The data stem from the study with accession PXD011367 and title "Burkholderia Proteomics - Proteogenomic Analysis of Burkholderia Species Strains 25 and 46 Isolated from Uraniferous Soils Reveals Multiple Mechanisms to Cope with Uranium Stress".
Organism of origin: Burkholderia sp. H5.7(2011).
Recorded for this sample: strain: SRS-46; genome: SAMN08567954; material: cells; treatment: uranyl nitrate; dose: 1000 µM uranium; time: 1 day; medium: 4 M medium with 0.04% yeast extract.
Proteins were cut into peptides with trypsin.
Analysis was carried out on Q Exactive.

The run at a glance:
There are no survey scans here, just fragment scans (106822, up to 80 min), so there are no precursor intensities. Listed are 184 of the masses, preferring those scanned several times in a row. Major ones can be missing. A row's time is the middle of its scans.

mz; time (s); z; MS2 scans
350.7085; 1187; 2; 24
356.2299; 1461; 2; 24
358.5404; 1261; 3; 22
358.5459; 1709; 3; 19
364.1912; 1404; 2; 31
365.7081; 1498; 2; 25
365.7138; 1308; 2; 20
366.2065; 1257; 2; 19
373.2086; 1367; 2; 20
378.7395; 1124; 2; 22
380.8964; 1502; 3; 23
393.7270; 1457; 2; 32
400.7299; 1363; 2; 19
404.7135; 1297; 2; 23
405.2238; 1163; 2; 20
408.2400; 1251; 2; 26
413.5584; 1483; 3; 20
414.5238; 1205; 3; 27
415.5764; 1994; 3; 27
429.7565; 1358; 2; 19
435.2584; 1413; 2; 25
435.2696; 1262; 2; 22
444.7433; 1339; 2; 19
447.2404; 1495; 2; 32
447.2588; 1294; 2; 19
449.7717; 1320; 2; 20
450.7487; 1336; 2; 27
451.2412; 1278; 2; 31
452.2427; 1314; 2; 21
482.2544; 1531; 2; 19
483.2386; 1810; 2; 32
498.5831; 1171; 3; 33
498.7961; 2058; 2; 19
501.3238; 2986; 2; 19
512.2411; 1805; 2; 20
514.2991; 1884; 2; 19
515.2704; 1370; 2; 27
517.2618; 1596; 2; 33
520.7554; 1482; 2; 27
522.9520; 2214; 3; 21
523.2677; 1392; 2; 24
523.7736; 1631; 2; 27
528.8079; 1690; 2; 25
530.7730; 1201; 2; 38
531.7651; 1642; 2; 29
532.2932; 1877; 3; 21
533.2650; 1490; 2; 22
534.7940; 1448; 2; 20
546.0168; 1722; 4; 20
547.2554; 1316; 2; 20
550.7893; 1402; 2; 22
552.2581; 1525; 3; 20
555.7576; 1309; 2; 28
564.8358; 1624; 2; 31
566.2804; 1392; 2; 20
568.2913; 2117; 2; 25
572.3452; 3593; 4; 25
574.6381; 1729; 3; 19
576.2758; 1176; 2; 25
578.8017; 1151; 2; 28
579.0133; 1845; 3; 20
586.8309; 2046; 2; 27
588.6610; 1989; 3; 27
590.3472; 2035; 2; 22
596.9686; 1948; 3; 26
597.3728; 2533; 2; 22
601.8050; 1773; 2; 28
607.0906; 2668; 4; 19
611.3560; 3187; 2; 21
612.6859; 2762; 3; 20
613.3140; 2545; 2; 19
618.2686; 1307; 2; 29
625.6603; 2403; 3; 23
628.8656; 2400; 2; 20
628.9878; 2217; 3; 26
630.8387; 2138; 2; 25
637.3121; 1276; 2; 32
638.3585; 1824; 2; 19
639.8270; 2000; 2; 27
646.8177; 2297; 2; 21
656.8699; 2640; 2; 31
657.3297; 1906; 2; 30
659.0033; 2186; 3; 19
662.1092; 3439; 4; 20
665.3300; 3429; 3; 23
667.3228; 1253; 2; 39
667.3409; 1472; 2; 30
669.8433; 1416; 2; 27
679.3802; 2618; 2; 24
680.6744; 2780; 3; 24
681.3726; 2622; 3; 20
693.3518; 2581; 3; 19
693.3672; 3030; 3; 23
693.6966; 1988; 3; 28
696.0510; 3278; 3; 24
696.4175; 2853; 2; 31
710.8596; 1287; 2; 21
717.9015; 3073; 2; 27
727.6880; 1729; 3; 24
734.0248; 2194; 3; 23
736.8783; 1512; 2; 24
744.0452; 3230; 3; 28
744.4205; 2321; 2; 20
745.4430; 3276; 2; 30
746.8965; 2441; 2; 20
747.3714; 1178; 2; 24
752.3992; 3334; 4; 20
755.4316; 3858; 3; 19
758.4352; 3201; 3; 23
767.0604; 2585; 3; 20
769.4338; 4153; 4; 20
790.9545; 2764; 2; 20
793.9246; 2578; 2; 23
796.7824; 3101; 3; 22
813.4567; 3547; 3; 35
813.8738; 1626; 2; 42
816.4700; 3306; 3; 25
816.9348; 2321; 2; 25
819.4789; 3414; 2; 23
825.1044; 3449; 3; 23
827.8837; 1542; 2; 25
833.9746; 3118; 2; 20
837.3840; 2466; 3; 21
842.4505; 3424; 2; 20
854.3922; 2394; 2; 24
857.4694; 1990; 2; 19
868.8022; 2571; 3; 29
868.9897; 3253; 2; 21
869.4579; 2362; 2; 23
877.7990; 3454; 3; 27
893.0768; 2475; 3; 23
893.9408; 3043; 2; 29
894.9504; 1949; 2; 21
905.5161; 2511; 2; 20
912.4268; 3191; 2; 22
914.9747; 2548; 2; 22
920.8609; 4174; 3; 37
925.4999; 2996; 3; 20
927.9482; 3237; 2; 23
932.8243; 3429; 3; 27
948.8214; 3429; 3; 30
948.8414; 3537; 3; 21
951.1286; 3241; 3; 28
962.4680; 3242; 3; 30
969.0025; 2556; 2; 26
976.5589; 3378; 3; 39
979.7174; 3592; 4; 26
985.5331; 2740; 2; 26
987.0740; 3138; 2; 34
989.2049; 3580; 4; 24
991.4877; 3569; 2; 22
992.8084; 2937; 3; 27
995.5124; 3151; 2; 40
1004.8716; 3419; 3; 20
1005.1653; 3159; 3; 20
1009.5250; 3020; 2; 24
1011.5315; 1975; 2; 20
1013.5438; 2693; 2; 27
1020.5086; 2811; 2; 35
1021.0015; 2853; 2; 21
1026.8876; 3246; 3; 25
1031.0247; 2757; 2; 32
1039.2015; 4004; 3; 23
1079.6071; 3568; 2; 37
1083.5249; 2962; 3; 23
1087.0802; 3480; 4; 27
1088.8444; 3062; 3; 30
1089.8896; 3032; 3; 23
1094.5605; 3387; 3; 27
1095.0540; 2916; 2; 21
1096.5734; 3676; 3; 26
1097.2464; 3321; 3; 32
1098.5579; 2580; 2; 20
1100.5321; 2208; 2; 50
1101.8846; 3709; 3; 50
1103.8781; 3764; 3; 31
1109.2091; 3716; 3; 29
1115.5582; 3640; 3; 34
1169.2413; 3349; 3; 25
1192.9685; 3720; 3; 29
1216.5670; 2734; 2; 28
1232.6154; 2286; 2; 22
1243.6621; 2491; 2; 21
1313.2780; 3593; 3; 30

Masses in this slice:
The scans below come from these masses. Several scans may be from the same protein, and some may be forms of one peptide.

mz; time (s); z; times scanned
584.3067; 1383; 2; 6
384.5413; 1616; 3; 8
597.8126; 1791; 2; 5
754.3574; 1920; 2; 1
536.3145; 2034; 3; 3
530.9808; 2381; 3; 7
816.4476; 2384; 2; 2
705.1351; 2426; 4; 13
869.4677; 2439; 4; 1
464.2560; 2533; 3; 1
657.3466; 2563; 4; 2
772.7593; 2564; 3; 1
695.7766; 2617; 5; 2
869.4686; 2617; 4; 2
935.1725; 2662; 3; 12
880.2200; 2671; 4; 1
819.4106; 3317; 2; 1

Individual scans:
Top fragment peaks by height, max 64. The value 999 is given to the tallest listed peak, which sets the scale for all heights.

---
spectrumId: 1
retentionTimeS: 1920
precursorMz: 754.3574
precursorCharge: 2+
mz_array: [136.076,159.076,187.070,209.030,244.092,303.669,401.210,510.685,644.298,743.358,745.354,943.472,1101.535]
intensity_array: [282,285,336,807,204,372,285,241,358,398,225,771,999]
Ranking:
  GEGYGTSLVNEPER (99%)
From: GntP family permease (E3D37_01670, A0AAX2S0K8, Burkholderia cepacia)
Interpreted peaks:
136.08	Y immonium
159.08	a(2)
187.07	b(2)
244.09	b(3)
401.21	y(3)
644.30	y(5)
743.36	y(6)
745.35	precursor-H2O(2+)
943.47	y(8)
1101.54	y(10)

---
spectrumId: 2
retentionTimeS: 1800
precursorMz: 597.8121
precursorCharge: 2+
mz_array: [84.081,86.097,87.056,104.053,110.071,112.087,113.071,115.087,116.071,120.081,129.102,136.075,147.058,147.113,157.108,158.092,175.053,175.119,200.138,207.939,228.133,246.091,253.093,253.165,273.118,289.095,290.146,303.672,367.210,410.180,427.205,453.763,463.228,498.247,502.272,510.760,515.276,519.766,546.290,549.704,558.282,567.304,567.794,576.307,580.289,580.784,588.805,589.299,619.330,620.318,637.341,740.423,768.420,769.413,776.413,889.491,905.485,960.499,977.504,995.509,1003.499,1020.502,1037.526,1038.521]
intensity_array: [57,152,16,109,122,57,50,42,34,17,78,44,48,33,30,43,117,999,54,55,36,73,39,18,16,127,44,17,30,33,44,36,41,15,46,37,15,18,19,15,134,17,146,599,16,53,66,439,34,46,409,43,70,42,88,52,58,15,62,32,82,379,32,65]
Ranking:
  [Carbamyl]-MNLRPLHDR (90%)
From: Co-chaperonin GroES (groES, Q9ZFE1, Burkholderia cepacia)
Interpreted peaks:
86.10	L/I immonium
87.06	N immonium
104.05	M immonium
110.07	H immonium
112.09	R-NH3 immonium
147.06	a(1)
157.11	y(1)-H2O
158.09	y(1)-NH3
175.05	b(1)
175.12	y(1)
200.14	int NL-CO
228.13	int NL
253.09	int HD
273.12	y(2)-NH3
289.10	b(2)
290.15	y(2)
410.18	y(3)-NH3
427.21	y(3)
453.76	y(7)(2+)
463.23	int PLHD
502.27	y(8)-NH3(2+)
510.76	b(8)(2+)
558.28	b(4)
588.81	precursor-H2O(2+)
589.30	precursor-NH3(2+)
619.33	y(5)-H2O
620.32	y(5)-NH3
637.34	y(5)
740.42	a(6)
768.42	b(6)
776.41	y(6)-NH3
889.49	y(7)-NH3
905.49	b(7)
1020.50	b(8)

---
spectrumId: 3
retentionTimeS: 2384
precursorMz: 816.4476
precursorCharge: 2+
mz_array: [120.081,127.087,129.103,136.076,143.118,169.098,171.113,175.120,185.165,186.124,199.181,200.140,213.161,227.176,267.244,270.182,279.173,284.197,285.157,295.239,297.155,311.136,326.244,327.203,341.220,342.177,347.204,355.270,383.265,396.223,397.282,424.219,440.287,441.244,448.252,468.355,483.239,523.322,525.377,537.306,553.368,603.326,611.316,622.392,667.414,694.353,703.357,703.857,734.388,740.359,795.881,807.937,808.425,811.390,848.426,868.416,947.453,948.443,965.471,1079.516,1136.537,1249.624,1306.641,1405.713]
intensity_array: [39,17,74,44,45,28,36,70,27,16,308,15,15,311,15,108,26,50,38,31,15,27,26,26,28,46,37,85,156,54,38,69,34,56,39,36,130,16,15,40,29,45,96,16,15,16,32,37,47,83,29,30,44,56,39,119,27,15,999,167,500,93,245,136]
Ranking:
  LIVGLGNPGAEYTATR (99%)
From: Peptidyl-tRNA hydrolase (pth, A0A107F2W3, Burkholderia ubonensis)
Interpreted peaks:
136.08	Y immonium
143.12	int GL-CO
171.11	int GL
175.12	y(1)
185.17	int IV-CO
199.18	a(2)
213.16	int IV
227.18	b(2)
270.18	int IVG
285.16	int LGN
326.24	b(3)
327.20	int VGLG
342.18	int GLGN
347.20	y(3)
355.27	a(4)
383.27	b(4)
448.25	y(4)
483.24	y(9)(2+)
525.38	a(6)
553.37	b(6)
611.32	y(5)
667.41	b(7)
694.35	y(14)-H2O(2+)
703.36	y(14)(2+)
703.86	y(14)(2+) iso1
740.36	y(6)
807.94	precursor-NH3(2+)
811.39	y(7)
868.42	y(8)
947.45	y(9)-H2O
948.44	y(9)-NH3
965.47	y(9)
1079.52	y(10)
1136.54	y(11)
1249.62	y(12)
1306.64	y(13)
1405.71	y(14)

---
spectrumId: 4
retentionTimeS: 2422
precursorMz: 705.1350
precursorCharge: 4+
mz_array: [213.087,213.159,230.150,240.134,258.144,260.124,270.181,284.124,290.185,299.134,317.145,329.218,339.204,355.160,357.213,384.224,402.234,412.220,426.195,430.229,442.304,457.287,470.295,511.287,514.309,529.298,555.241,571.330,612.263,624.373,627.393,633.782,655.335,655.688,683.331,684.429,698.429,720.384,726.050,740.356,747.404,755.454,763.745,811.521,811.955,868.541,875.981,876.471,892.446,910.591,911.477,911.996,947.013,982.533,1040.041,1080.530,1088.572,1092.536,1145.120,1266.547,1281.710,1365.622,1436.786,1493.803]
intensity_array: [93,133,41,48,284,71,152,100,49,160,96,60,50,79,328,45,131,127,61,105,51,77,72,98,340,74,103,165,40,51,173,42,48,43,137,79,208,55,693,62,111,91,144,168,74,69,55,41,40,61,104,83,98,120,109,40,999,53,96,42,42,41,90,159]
Ranking:
  TASGIVIPDAAAEKPDQGE[Carbamidomethyl]VLAIGPGKR (45%)
  TASGIVIPDAAAEKPD[Carbamidomethyl]QGEVLAIGPGKR (25%)
These differ only in where the modification sits.
From: Co-chaperonin GroES (groES, Q9ZFE1, Burkholderia cepacia), if the peptide is right
Interpreted peaks (first sequence):
213.09	int PD
213.16	int IV
230.15	int EK-CO
240.13	int EK-H2O
258.14	int EK
260.12	b(3)
270.18	int GIV
284.12	int PDA
299.13	b(4)-H2O
317.15	b(4)
339.20	int AIGP
355.16	int PDAA
357.21	int SGIV
402.23	a(5)
412.22	b(5)-H2O
426.20	int PDAAA
430.23	b(5)
457.29	y(4)
511.29	b(6)-H2O
514.31	y(5)
529.30	b(6)
555.24	int PDAAAE
624.37	b(7)-H2O
627.39	y(6)
698.43	y(7)
726.05	y(21)(3+)
747.40	y(14)(2+)
763.75	y(22)(3+)
811.52	y(8)
875.98	y(16)(2+)
910.59	y(9)
947.01	y(18)(2+)
982.53	y(19)(2+)
1040.04	y(20)(2+)
1088.57	y(21)(2+)
1145.12	y(22)(2+)
1493.80	y(14)

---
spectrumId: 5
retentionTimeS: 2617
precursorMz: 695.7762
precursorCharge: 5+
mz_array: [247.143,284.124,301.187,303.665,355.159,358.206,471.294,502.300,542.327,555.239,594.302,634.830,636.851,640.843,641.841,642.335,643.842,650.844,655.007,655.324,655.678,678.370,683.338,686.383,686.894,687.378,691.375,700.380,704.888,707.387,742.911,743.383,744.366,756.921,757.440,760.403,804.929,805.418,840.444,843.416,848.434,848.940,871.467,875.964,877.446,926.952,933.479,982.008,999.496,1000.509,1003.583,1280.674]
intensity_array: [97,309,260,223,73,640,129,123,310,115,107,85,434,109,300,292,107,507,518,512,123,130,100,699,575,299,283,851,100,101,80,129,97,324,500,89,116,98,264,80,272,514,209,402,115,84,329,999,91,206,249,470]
Ranking:
  RLDQETKTASGIVIPDAAAEKPDQGEVLAIGPGK (90%)
From: Co-chaperonin GroES (groES, Q9ZFE1, Burkholderia cepacia)
Interpreted peaks:
284.12	int PDA
301.19	y(3)
355.16	int PDAA
358.21	y(4)
471.29	y(5)
542.33	y(6)
555.24	int PDAAAE
594.30	b(11)(2+)
640.84	y(13)(2+)
641.84	b(12)-H2O(2+)
642.34	b(12)-NH3(2+)
650.84	b(12)(2+)
655.01	y(20)(3+)
691.38	b(13)-H2O(2+)
700.38	b(13)(2+)
704.89	y(14)(2+)
756.92	b(14)(2+)
760.40	y(15)-H2O(2+)
804.93	y(16)(2+)
840.44	y(17)(2+)
871.47	b(7)
875.96	y(18)(2+)
933.48	y(19)(2+)
982.01	y(20)(2+)
1280.67	y(13)

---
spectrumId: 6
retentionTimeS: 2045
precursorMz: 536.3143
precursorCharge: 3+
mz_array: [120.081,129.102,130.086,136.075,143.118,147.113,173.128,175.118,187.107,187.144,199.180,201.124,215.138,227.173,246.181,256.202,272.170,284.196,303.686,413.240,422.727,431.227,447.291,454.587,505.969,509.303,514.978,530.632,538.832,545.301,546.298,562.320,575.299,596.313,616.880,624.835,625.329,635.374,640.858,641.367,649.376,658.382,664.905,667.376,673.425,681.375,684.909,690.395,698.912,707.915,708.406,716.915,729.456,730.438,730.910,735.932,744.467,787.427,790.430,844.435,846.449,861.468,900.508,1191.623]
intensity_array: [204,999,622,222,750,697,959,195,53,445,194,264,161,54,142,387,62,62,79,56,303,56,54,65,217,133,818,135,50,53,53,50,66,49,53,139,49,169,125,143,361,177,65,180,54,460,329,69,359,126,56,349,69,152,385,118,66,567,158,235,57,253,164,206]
Ranking:
  M[Oxidation]NLRPLHDRVIVK (99%)
From: Co-chaperonin GroES (groES, Q9ZFE1, Burkholderia cepacia)
Interpreted peaks:
129.10	y(1)-H2O
130.09	y(1)-NH3
147.11	y(1)
246.18	y(2)
431.23	b(7)-NH3(2+)
514.98	precursor-CH4SO(3+)
530.63	precursor-NH3(3+)
538.83	y(9)(2+)
575.30	b(9)(2+)
616.88	y(10)(2+)
624.84	b(10)(2+)
664.91	y(11)-NH3(2+)
673.43	y(11)(2+)
681.38	b(11)(2+)
729.46	y(6)
730.44	y(12)(2+)
730.91	b(12)(2+)
Likely interfering peptide: TVTLSGSVADLDTKAK/3 at m/z 535.96, with b(2) 201.12, y(4) 447.29, y(5) 562.32, y(7) 790.43, y(8) 861.47, y(12) 1191.62

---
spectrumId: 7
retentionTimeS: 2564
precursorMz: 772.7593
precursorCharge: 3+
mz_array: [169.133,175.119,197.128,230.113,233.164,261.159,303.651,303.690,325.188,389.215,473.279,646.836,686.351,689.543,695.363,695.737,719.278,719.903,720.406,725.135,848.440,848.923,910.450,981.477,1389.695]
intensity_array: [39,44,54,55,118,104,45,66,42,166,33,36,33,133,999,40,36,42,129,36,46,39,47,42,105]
Ranking:
  FLQLTQPVPPTLAHNADAVQR (90%)
From: histidine kinase (VL15_08065, A0A0J5XD54, Burkholderia cepacia)
Interpreted peaks:
169.13	int PV-CO
175.12	y(1)
197.13	int PV
230.11	int TQ
233.16	a(2)
261.16	b(2)
325.19	int QPV
389.22	b(3)
473.28	y(4)
646.84	y(12)(2+)
686.35	y(13)-H2O(2+)
695.36	y(13)(2+)
848.44	y(16)-H2O(2+)
910.45	y(8)
981.48	y(9)

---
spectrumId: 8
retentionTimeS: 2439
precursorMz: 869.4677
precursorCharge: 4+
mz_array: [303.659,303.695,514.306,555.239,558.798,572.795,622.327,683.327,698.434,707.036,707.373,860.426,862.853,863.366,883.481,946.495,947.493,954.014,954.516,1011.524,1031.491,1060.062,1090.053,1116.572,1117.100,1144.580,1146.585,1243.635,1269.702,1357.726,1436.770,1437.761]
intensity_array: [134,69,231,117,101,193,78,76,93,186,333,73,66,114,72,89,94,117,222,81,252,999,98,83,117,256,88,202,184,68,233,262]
Ranking:
  LDQETKTASGIVIPDAAAEKPDQGEVLAIGPGKR (90%)
From: Co-chaperonin GroES (groES, Q9ZFE1, Burkholderia cepacia)
Interpreted peaks:
514.31	y(5)
555.24	int PDAAAE
572.80	b(11)(2+)
622.33	b(12)(2+)
698.43	y(7)
707.04	y(21)(3+)
707.37	y(21)(3+) iso1
954.01	y(19)(2+)
954.52	y(19)(2+) iso1
1011.52	y(20)(2+)
1031.49	b(10)
1060.06	y(21)(2+)
1144.58	b(11)
1243.64	b(12)
1436.77	y(14)
1437.76	y(14) iso1

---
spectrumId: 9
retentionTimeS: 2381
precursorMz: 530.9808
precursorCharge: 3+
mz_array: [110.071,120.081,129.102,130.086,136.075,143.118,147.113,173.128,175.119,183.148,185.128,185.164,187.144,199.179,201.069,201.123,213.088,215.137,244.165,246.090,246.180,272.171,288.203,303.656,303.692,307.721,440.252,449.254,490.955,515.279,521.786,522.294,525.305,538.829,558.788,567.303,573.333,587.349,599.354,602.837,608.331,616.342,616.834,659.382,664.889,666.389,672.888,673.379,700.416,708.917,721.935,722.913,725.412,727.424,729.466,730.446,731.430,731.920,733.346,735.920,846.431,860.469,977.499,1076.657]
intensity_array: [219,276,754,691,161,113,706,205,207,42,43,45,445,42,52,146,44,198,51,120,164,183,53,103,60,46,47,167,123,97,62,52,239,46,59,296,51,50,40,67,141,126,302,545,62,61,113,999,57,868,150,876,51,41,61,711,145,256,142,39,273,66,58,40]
Against scan 6, this peptide measures about 16.00 Da lighter. Shared peaks include that scan's y(1), y(2), y(6), y(9)(2+) and y(12)(2+). Moved by the same mass, divided by the ion's charge: scan 6's b(9)(2+) to 567.30, b(10)(2+) to 616.83, b(11)(2+) to 673.38, b(12)(2+) to 722.91.
Ranking:
  MNLRPLHDRVIVK (99%)
From: Co-chaperonin GroES (groES, Q9ZFE1, Burkholderia cepacia)
Interpreted peaks:
110.07	H immonium
129.10	y(1)-H2O
130.09	y(1)-NH3
147.11	y(1)
246.09	b(2)
246.18	y(2)
307.72	y(5)(2+)
515.28	b(4)
525.31	precursor-NH3(3+)
538.83	y(9)(2+)
558.79	b(9)-NH3(2+)
567.30	b(9)(2+)
616.83	b(10)(2+)
673.38	b(11)(2+)
721.94	y(12)-NH3(2+)
722.91	b(12)(2+)
725.41	b(6)
729.47	y(6)
730.45	y(12)(2+)
977.50	b(8)
1076.66	y(9)

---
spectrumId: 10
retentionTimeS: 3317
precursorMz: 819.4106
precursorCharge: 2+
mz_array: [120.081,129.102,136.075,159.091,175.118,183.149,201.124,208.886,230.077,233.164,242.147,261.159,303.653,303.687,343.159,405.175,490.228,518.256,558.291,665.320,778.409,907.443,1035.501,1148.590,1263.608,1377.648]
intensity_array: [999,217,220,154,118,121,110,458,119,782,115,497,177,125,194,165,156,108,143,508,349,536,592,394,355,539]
Ranking:
  FLNDLQELFLRDD (99%)
From: Heme chaperone HemW (C5615_21010, A0A2S8IN46, Burkholderia cepacia)
Interpreted peaks:
120.08	F immonium
230.08	int ND
233.16	a(2)
242.15	int LQ
261.16	b(2)
343.16	int LND
405.18	y(3)
490.23	b(4)
518.26	y(4)
665.32	y(5)
778.41	y(6)
907.44	y(7)
1035.50	y(8)
1148.59	y(9)
1263.61	y(10)
1377.65	y(11)

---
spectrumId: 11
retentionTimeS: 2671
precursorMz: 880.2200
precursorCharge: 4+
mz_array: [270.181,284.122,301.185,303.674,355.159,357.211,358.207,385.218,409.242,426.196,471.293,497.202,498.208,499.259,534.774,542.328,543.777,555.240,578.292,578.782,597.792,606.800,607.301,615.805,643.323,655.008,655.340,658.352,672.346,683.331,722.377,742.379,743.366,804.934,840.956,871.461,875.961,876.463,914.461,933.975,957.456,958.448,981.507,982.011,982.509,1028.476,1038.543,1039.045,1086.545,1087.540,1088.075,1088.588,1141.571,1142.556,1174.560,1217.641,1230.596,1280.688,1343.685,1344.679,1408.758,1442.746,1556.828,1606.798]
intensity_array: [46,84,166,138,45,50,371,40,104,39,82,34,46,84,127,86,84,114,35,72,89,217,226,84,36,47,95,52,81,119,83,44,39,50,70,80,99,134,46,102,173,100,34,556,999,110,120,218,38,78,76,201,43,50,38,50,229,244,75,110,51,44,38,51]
Ranking:
  RLDQETK[Carbamyl]TASGIVIPDAAAEKPDQGEVLAIGPGK (40%)
From: Co-chaperonin GroES (groES, Q9ZFE1, Burkholderia cepacia), if the peptide is right
Interpreted peaks:
270.18	int GIV
284.12	int PDA
301.19	y(3)
355.16	int PDAA
357.21	int SGIV
358.21	y(4)
385.22	b(3)
426.20	int PDAAA
471.29	y(5)
499.26	b(8)-H2O(2+)
534.77	b(9)-H2O(2+)
542.33	y(6)
543.78	b(9)(2+)
555.24	int PDAAAE
578.29	b(10)-H2O(2+)
578.78	b(10)-NH3(2+)
606.80	b(11)-H2O(2+)
607.30	b(11)-NH3(2+)
615.81	b(11)(2+)
655.01	y(20)(3+)
655.34	y(20)(3+) iso1
672.35	b(12)(2+)
743.37	b(6)
804.93	y(16)(2+)
875.96	y(18)(2+)
876.46	y(18)(2+) iso1
914.46	b(7)
982.01	y(20)(2+)
982.51	b(19)-NH3(2+)
1038.54	y(21)(2+)
1039.05	y(21)(2+) iso1
1086.55	b(9)
1088.08	y(22)(2+)
1230.60	b(11)
1280.69	y(13)
1343.69	b(12)
1344.68	b(12) iso1
1408.76	y(14)
1442.75	b(13)

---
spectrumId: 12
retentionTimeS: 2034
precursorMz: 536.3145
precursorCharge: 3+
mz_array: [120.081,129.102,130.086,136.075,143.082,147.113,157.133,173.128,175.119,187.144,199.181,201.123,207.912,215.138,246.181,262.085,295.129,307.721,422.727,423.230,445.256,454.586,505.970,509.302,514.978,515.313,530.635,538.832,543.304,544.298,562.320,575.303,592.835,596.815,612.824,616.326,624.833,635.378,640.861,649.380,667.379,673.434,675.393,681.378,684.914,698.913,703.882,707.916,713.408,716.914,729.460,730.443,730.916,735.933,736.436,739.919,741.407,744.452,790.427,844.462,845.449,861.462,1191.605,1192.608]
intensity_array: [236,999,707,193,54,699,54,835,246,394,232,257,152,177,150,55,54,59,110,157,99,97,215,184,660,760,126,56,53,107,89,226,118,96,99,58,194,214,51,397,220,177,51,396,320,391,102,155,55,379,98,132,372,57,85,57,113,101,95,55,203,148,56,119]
The same precursor as scan 6 and at about the same time. Shared peaks include scan 6's b(10)(2+), b(11)(2+), b(12)(2+), y(1), y(2), y(6), y(9)(2+) and y(12)(2+).
Ranking:
  M[Oxidation]NLRPLHDRVIVK (99%)
From: Co-chaperonin GroES (groES, Q9ZFE1, Burkholderia cepacia)
Interpreted peaks:
129.10	y(1)-H2O
130.09	y(1)-NH3
147.11	y(1)
246.18	y(2)
262.09	b(2)
307.72	y(5)(2+)
514.98	precursor-CH4SO(3+)
515.31	precursor-CH4SO(3+) iso1
530.64	precursor-NH3(3+)
538.83	y(9)(2+)
575.30	b(9)(2+)
616.33	b(10)-NH3(2+)
624.83	b(10)(2+)
681.38	b(11)(2+)
713.41	a(6)
729.46	y(6)
730.44	y(12)(2+)
730.92	b(12)(2+)
741.41	b(6)

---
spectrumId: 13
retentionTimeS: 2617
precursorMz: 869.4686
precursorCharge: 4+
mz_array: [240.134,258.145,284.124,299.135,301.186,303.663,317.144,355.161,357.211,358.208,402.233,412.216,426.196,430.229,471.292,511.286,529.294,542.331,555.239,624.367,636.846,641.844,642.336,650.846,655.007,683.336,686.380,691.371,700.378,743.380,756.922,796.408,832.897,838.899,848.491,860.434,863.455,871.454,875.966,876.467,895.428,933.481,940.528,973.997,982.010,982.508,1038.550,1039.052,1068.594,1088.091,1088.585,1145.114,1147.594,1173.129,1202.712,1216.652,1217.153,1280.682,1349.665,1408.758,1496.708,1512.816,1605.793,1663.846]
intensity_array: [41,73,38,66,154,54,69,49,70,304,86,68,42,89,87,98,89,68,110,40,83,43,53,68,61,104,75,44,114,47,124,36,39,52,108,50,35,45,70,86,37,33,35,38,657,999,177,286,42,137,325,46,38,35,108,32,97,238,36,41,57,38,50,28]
Same neutral mass as scan 5, at another charge and at about the same time. Shared peaks include scan 5's y(4), y(5), y(6), y(13), y(18)(2+), y(19)(2+), y(20)(2+) and y(20)(3+).
Ranking:
  RLDQETKTASGIVIPDAAAEKPDQGEVLAIGPGK (99%)
From: Co-chaperonin GroES (groES, Q9ZFE1, Burkholderia cepacia)
Interpreted peaks:
240.13	int EK-H2O
258.15	int EK
284.12	int PDA
301.19	y(3)
317.14	int TASG
355.16	int PDAA
357.21	int SGIV
358.21	y(4)
402.23	int TKTA
426.20	int PDAAA
471.29	y(5)
542.33	y(6)
555.24	int PDAAAE
641.84	b(12)-H2O(2+)
642.34	b(12)-NH3(2+)
650.85	b(12)(2+)
655.01	y(20)(3+)
691.37	b(13)-H2O(2+)
700.38	b(13)(2+)
756.92	b(14)(2+)
796.41	y(16)-NH3(2+)
871.45	b(7)
875.97	y(18)(2+)
876.47	y(18)(2+) iso1
933.48	y(19)(2+)
940.53	y(10)
982.01	y(20)(2+)
982.51	y(20)(2+) iso1
1038.55	y(21)(2+)
1039.05	y(21)(2+) iso1
1068.59	y(11)
1088.09	y(22)(2+)
1088.59	y(22)(2+) iso1
1173.13	y(24)(2+)
1216.65	y(25)(2+)
1280.68	y(13)
1408.76	y(14)
1512.82	b(14)

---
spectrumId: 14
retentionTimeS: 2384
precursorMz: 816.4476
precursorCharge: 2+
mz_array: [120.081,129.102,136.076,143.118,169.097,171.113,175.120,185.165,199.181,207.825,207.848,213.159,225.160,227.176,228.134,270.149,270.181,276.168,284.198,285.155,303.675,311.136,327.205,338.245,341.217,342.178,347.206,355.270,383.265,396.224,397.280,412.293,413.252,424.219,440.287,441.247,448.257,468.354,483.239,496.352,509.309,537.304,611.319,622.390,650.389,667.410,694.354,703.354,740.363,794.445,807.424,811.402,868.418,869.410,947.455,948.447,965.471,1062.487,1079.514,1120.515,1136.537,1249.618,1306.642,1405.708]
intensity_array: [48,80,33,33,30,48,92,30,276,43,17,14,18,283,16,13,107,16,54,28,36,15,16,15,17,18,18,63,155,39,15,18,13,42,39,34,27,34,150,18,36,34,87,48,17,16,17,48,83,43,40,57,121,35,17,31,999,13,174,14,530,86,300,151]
Same precursor as scan 3 and at about the same time. The peaks in common include that scan's y(9), y(9)(2+), y(10), y(11), y(12), y(13), y(14) and y(14)(2+).
Ranking:
  LIVGLGNPGAEYTATR (99%)
From: Peptidyl-tRNA hydrolase (pth, A0A107F2W3, Burkholderia ubonensis)
Interpreted peaks:
136.08	Y immonium
143.12	int GL-CO
171.11	int GL
175.12	y(1)
185.17	int IV-CO
199.18	a(2)
213.16	int IV
227.18	b(2)
228.13	int GLG
270.18	int IVG
276.17	y(2)
285.16	int LGN
327.21	int VGLG
342.18	int GLGN
347.21	y(3)
355.27	a(4)
383.27	b(4)
448.26	y(4)
468.35	a(5)
483.24	y(9)(2+)
496.35	b(5)
611.32	y(5)
650.39	b(7)-NH3
667.41	b(7)
694.35	y(14)-H2O(2+)
703.35	y(14)(2+)
740.36	y(6)
811.40	y(7)
868.42	y(8)
947.46	y(9)-H2O
948.45	y(9)-NH3
965.47	y(9)
1062.49	y(10)-NH3
1079.51	y(10)
1136.54	y(11)
1249.62	y(12)
1306.64	y(13)
1405.71	y(14)

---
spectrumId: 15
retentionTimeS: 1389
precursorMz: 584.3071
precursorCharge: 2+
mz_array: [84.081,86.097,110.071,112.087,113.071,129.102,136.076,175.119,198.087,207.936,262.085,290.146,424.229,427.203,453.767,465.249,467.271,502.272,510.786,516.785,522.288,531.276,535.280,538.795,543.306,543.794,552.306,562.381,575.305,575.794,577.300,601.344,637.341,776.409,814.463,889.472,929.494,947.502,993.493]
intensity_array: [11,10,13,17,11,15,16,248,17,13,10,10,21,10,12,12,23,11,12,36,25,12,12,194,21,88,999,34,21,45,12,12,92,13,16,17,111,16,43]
Compared with scan 12, this peptide measures about 439.32 Da lighter. The peaks in common include scan 12's b(2). Moved by the same mass, divided by the ion's charge: scan 12's y(6) to 290.15 (y(2) here), y(12)(2+) to 510.79 (y(8)(2+) here).
Ranking:
  M[Oxidation]NLRPLHDR (99%)
From: Co-chaperonin GroES (groES, Q9ZFE1, Burkholderia cepacia)
Interpreted peaks:
86.10	L/I immonium
110.07	H immonium
112.09	R-NH3 immonium
175.12	y(1)
198.09	b(2)-CH4SO
262.09	b(2)
290.15	y(2)
427.20	y(3)
453.77	y(7)(2+)
467.27	b(4)-CH4SO
502.27	y(8)-NH3(2+)
510.79	y(8)(2+)
552.31	precursor-CH4SO(2+)
575.31	precursor-H2O(2+)
575.79	precursor-NH3(2+)
637.34	y(5)
776.41	y(6)-NH3
814.46	b(7)-CH4SO
929.49	b(8)-CH4SO
993.49	b(8)

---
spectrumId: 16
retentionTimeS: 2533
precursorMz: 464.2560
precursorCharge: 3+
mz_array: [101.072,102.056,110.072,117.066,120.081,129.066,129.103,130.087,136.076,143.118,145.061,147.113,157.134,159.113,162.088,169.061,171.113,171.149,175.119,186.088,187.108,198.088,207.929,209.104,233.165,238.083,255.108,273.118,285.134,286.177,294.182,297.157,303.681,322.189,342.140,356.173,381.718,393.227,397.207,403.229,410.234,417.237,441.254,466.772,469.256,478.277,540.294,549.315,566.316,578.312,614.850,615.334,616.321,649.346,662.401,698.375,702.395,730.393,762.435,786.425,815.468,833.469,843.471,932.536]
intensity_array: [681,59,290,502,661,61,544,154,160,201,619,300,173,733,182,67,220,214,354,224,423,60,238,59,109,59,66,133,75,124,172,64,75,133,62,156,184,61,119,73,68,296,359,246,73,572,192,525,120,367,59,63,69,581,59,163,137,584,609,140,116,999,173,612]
Ranking:
  SGQSVVALAHFFK (99%)
From: Peptidyl-tRNA hydrolase (pth, A0A107F2W3, Burkholderia ubonensis)
Interpreted peaks:
101.07	Q immonium
110.07	H immonium
117.07	a(2)
120.08	F immonium
129.10	y(1)-H2O
130.09	y(1)-NH3
143.12	int VA-CO
145.06	b(2)
147.11	y(1)
159.11	int SV-CO
171.11	int VA
186.09	int GQ
187.11	int SV
209.10	int AH
255.11	b(3)-H2O
273.12	b(3)
285.13	int HF
286.18	int SVV
294.18	y(2)
322.19	int LAH
342.14	b(4)-H2O
356.17	int AHF
381.72	y(6)(2+)
393.23	int ALAH
417.24	y(7)(2+)
441.25	y(3)
466.77	y(8)(2+)
469.26	int LAHF
578.31	y(4)
614.85	y(11)-H2O(2+)
615.33	y(11)-NH3(2+)
649.35	y(5)
762.44	y(6)
833.47	y(7)
932.54	y(8)
Likely interfering peptide: FIRPSELAGFVR/3 at m/z 464.60, with y(1) 175.12, y(4) 478.28, y(5) 549.32, y(6) 662.40, b(6) 730.39, b(7) 843.47

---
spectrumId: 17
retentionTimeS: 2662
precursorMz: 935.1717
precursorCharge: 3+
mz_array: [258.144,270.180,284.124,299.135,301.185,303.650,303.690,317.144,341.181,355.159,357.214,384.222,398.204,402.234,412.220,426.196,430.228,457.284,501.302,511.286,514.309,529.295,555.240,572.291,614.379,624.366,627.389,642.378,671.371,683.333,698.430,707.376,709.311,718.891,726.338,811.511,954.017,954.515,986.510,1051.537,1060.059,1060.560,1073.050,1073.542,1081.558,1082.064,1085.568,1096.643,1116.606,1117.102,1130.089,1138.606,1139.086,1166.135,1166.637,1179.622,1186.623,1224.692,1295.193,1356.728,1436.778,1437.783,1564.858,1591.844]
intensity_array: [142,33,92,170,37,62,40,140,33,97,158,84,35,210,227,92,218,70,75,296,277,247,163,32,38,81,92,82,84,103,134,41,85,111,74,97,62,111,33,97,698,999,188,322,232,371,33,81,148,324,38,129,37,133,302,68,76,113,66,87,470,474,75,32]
Ranking:
  TASGIVIPDAAAEKPDQGE[Carbamidomethyl]VLAVGPGKR (10%)
  TASGIVIPD[Carbamidomethyl]AAAEKPDQGEVLAVGPGKR (10%)
  TASGIVIPDAAAEKPD[Carbamidomethyl]QGEVLAVGPGKR (10%)
  TASGIVIPDAAAE[Carbamidomethyl]KPDQGEVLAVGPGKR (10%)
These differ only in where the modification sits.
From: a variant or close relative of Co-chaperonin GroES (groES, Q9ZFE1, Burkholderia cepacia), if the peptide is right
Interpreted peaks (first sequence):
258.14	int SGI
270.18	int GIV
284.12	int PDA
299.14	b(4)-H2O
317.14	b(4)
341.18	int KPD
355.16	int PDAA
357.21	int SGIV
402.23	a(5)
412.22	b(5)-H2O
426.20	int PDAAA
430.23	b(5)
457.28	y(4)
501.30	a(6)
511.29	b(6)-H2O
514.31	y(5)
529.30	b(6)
555.24	int PDAAAE
624.37	b(7)-H2O
642.38	b(7)
1051.54	b(21)-H2O(2+)
1073.05	y(21)-NH3(2+)
1081.56	y(21)(2+)
1082.06	y(21)(2+) iso1

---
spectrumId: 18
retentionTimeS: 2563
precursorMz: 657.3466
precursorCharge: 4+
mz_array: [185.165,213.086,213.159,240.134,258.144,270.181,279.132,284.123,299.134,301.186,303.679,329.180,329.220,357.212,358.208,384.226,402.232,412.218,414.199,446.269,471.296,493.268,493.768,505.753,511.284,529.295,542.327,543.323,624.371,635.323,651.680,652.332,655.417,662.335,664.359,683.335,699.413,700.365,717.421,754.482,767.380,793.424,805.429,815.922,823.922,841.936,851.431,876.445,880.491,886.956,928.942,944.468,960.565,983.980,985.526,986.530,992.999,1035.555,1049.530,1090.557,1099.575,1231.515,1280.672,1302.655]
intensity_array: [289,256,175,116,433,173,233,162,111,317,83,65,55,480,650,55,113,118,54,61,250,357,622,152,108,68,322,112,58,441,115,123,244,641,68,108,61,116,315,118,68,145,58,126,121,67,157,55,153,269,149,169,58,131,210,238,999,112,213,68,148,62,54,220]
Against scan 5, the neutral mass is about 848.49 Da lighter. The peaks in common include scan 5's y(3), y(4), y(5) and y(6).
Ranking:
  TASGIVIPDAAAEKPDQGEVLAIGPGK with a sodium ion in place of a proton (+21.982 Da) (unlocalised) (90%)
From: Co-chaperonin GroES (groES, Q9ZFE1, Burkholderia cepacia)
Interpreted peaks:
185.17	int IV-CO
213.09	int PD
213.16	int IV
240.13	int EK-H2O
258.14	int EK
270.18	int GIV
284.12	int PDA
299.13	b(4)-H2O
301.19	y(3)
329.18	int AEK
357.21	int SGIV
358.21	y(4)
412.22	b(5)-H2O
414.20	int QGEV
471.30	y(5)
511.28	b(6)-H2O
529.30	b(6)
542.33	y(6)
624.37	b(7)-H2O
655.42	y(7)
662.34	y(20)(3+)
754.48	y(8)
815.92	y(16)(2+)
851.43	y(17)(2+)
886.96	y(18)(2+)
944.47	y(19)(2+)
983.98	y(20)-H2O(2+)
993.00	y(20)(2+)
1049.53	y(21)(2+)
1090.56	y(22)-NH3(2+)
1302.66	y(13)

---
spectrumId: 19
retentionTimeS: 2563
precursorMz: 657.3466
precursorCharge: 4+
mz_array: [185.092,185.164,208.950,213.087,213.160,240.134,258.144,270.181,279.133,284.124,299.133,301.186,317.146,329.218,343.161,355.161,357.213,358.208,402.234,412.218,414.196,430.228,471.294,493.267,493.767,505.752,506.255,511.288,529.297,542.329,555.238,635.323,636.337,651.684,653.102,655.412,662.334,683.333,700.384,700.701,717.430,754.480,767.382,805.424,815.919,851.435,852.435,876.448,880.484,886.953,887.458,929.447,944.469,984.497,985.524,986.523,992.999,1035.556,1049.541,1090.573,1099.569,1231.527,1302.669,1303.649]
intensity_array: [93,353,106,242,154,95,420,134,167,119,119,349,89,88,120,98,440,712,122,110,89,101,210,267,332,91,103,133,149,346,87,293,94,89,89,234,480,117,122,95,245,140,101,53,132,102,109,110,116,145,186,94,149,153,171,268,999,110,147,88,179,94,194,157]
The same precursor as scan 18 and at about the same time. The peaks in common include scan 18's y(13), y(16)(2+), y(17)(2+), y(18)(2+), y(19)(2+), y(20)(2+), y(20)(3+) and y(21)(2+).
Ranking:
  TASGIVIPDAAAEKPDQGEVLAIGPGK plus a sodium ion in place of a proton (+21.982 Da), site not determined (90%)
From: Co-chaperonin GroES (groES, Q9ZFE1, Burkholderia cepacia)
Interpreted peaks:
185.09	int PD-CO
185.16	int IV-CO
213.09	int PD
213.16	int IV
240.13	int EK-H2O
258.14	int EK
270.18	int GIV
284.12	int PDA
299.13	b(4)-H2O
301.19	y(3)
317.15	b(4)
343.16	int AAAE
355.16	int PDAA
357.21	int SGIV
358.21	y(4)
402.23	a(5)
412.22	b(5)-H2O
414.20	int QGEV
430.23	b(5)
471.29	y(5)
511.29	b(6)-H2O
529.30	b(6)
542.33	y(6)
555.24	int PDAAAE
655.41	y(7)
662.33	y(20)(3+)
754.48	y(8)
815.92	y(16)(2+)
851.44	y(17)(2+)
886.95	y(18)(2+)
887.46	y(18)(2+) iso1
944.47	y(19)(2+)
993.00	y(20)(2+)
1049.54	y(21)(2+)
1302.67	y(13)

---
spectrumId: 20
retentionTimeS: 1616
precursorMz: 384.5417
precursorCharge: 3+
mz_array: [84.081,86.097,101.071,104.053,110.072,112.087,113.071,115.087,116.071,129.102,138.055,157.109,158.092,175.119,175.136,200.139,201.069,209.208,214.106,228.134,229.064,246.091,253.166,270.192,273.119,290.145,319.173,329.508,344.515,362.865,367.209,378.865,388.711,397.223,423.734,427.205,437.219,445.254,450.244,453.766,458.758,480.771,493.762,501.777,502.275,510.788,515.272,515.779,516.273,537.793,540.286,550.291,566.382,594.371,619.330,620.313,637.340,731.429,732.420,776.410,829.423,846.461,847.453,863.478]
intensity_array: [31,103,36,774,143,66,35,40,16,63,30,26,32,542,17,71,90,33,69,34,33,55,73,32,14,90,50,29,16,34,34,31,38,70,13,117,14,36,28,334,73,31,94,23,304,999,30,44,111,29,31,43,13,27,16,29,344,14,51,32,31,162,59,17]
Compared with scan 15, this peptide measures about 16.00 Da lighter. Recurring here: that scan's y(1), y(2), y(3), y(5), y(7)(2+) and y(8)(2+). Moved by the same mass: that scan's b(2) to 246.09.
Ranking:
  MNLRPLHDR (99%)
From: Co-chaperonin GroES (groES, Q9ZFE1, Burkholderia cepacia)
Interpreted peaks:
86.10	L/I immonium
104.05	M immonium
110.07	H immonium
112.09	R-NH3 immonium
157.11	y(1)-H2O
158.09	y(1)-NH3
175.12	y(1)
200.14	int NL-CO
214.11	y(3)(2+)
228.13	int NL
229.06	b(2)-NH3
246.09	b(2)
270.19	int LR
273.12	y(2)-NH3
290.15	y(2)
319.17	y(5)(2+)
378.87	precursor-NH3(3+)
388.71	y(6)-NH3(2+)
397.22	y(6)(2+)
427.21	y(3)
445.25	y(7)-NH3(2+)
453.77	y(7)(2+)
501.78	y(8)-H2O(2+)
502.28	y(8)-NH3(2+)
510.79	y(8)(2+)
515.27	b(4)
540.29	y(4)
619.33	y(5)-H2O
620.31	y(5)-NH3
637.34	y(5)
776.41	y(6)-NH3

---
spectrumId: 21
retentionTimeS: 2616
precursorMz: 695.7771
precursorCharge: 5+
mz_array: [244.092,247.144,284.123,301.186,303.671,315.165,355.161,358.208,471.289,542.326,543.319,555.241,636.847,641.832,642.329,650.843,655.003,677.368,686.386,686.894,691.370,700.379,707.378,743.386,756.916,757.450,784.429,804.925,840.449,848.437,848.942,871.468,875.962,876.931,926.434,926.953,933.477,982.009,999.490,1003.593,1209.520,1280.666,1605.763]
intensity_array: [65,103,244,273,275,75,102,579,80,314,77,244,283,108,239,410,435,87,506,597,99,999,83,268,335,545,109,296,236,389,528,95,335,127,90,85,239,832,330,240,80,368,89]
Same neutral mass as scan 13, in a different charge state and at about the same time. The peaks in common include scan 13's y(4), y(5), y(6), y(13), y(18)(2+), y(19)(2+), y(20)(2+) and y(20)(3+).
Ranking:
  RLDQETKTASGIVIPDAAAEKPDQGEVLAIGPGK (90%)
From: Co-chaperonin GroES (groES, Q9ZFE1, Burkholderia cepacia)
Interpreted peaks:
244.09	int DQ
284.12	int PDA
301.19	y(3)
355.16	int PDAA
358.21	y(4)
471.29	y(5)
542.33	y(6)
555.24	int PDAAAE
641.83	b(12)-H2O(2+)
642.33	b(5)
650.84	b(12)(2+)
655.00	y(20)(3+)
691.37	b(13)-H2O(2+)
700.38	b(13)(2+)
756.92	b(14)(2+)
804.93	y(16)(2+)
840.45	y(17)(2+)
871.47	b(7)
875.96	y(18)(2+)
933.48	y(19)(2+)
982.01	y(20)(2+)
1280.67	y(13)

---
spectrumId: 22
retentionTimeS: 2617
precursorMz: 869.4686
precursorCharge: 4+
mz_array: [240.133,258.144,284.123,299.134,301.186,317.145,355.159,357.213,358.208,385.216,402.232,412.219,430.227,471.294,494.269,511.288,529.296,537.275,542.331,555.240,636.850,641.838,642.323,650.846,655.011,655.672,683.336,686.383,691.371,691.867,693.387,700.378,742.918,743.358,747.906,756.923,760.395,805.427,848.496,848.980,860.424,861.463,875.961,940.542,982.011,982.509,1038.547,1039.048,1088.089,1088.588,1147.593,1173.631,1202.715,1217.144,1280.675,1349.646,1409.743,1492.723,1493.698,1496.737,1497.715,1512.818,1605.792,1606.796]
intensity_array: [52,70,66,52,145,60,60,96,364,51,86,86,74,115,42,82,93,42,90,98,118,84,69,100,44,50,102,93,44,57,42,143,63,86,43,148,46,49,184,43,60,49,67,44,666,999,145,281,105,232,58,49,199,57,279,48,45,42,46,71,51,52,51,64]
The same precursor as scan 13 and at about the same time. The peaks in common include scan 13's y(6), y(10), y(13), y(18)(2+), y(20)(2+), y(20)(3+), y(21)(2+) and y(22)(2+).
Ranking:
  RLDQETKTASGIVIPDAAAEKPDQGEVLAIGPGK (90%)
From: Co-chaperonin GroES (groES, Q9ZFE1, Burkholderia cepacia)
Interpreted peaks:
240.13	int EK-H2O
258.14	int EK
284.12	int PDA
301.19	y(3)
317.15	int TASG
355.16	int PDAA
357.21	int SGIV
358.21	y(4)
385.22	b(3)
402.23	int TKTA
471.29	y(5)
542.33	y(6)
555.24	int PDAAAE
641.84	b(12)-H2O(2+)
642.32	b(5)
650.85	b(12)(2+)
655.01	y(20)(3+)
691.37	b(13)-H2O(2+)
691.87	b(13)-NH3(2+)
700.38	b(13)(2+)
743.36	b(6)
747.91	b(14)-H2O(2+)
756.92	b(14)(2+)
760.40	y(15)-H2O(2+)
875.96	y(18)(2+)
940.54	y(10)
982.01	y(20)(2+)
982.51	y(20)(2+) iso1
1038.55	y(21)(2+)
1039.05	y(21)(2+) iso1
1088.09	y(22)(2+)
1088.59	y(22)(2+) iso1
1280.68	y(13)
1512.82	b(14)

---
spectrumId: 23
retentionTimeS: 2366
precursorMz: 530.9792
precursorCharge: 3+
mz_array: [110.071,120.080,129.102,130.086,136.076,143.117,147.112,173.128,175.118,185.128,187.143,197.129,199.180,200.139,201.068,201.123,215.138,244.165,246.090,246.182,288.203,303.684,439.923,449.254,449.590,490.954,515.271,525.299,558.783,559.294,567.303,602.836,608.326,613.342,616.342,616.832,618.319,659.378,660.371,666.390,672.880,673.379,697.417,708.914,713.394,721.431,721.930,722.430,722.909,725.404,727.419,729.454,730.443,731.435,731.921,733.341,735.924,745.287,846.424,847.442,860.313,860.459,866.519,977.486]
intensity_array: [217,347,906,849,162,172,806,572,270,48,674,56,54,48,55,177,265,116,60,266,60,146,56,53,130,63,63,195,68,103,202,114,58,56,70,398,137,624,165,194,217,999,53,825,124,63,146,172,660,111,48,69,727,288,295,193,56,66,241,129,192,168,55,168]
Same precursor as scan 9 and at about the same time. The peaks in common include scan 9's b(9)(2+), b(10)(2+), b(11)(2+), b(12)(2+), y(1), y(2), y(6) and y(12)(2+).
Ranking:
  MNLRPLHDRVIVK (99%)
From: Co-chaperonin GroES (groES, Q9ZFE1, Burkholderia cepacia)
Interpreted peaks:
110.07	H immonium
129.10	y(1)-H2O
130.09	y(1)-NH3
147.11	y(1)
246.09	b(2)
246.18	y(2)
515.27	b(4)
525.30	precursor-NH3(3+)
558.78	b(9)-NH3(2+)
567.30	b(9)(2+)
608.33	b(10)-NH3(2+)
616.83	b(10)(2+)
673.38	b(11)(2+)
697.42	a(6)
721.43	y(12)-H2O(2+)
721.93	y(12)-NH3(2+)
722.43	y(12)-NH3(2+) iso1
722.91	b(12)(2+)
725.40	b(6)
729.45	y(6)
730.44	y(12)(2+)
866.52	y(7)
977.49	b(8)

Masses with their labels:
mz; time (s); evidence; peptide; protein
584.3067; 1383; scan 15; M[Oxidation]NLRPLHDR; groES
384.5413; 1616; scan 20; MNLRPLHDR; groES
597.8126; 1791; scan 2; [Carbamyl]-MNLRPLHDR; groES
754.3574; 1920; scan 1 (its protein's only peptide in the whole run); GEGYGTSLVNEPER; GntP family permease (A0AAX2S0K8) (rests on one peptide)
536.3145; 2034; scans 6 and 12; M[Oxidation]NLRPLHDRVIVK; groES
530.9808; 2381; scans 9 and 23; MNLRPLHDRVIVK; groES
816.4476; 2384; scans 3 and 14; LIVGLGNPGAEYTATR; pth
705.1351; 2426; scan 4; TASGIVIPDAAAEKPDQGE[Carbamidomethyl]VLAIGPGKR (only a guess); groES, if the peptide is right
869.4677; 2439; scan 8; LDQETKTASGIVIPDAAAEKPDQGEVLAIGPGKR; groES
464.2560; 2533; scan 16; SGQSVVALAHFFK; pth
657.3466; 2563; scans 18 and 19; TASGIVIPDAAAEKPDQGEVLAIGPGK plus a sodium ion in place of a proton (+21.982 Da), site not determined; groES
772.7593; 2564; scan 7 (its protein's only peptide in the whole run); FLQLTQPVPPTLAHNADAVQR; histidine kinase (A0A0J5XD54) (rests on one peptide)
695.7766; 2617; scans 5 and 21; RLDQETKTASGIVIPDAAAEKPDQGEVLAIGPGK; groES
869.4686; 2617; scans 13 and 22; RLDQETKTASGIVIPDAAAEKPDQGEVLAIGPGK; groES
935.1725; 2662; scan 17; TASGIVIPDAAAEKPDQGE[Carbamidomethyl]VLAVGPGKR (only a guess); a variant or close relative of groES, if the peptide is right
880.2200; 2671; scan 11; RLDQETK[Carbamyl]TASGIVIPDAAAEKPDQGEVLAIGPGK (only a guess); groES, if the peptide is right
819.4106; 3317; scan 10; FLNDLQELFLRDD; Heme chaperone HemW (A0A2S8IN46)

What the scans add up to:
- Scans 2, 5, 6, 8, 9, 12, 13, 15, 18, 19, 20, 21, 22 and 23: 5 peptides of Co-chaperonin GroES (groES, Q9ZFE1, Burkholderia cepacia). These scans cover residues 1-48 of its 97 residues. Scans 4, 11 and 17 may belong here too.
- Scans 3, 14 and 16: 2 peptides of Peptidyl-tRNA hydrolase (pth, A0A107F2W3, Burkholderia ubonensis). These scans cover residues 4-19 and 70-82 of its 200 residues.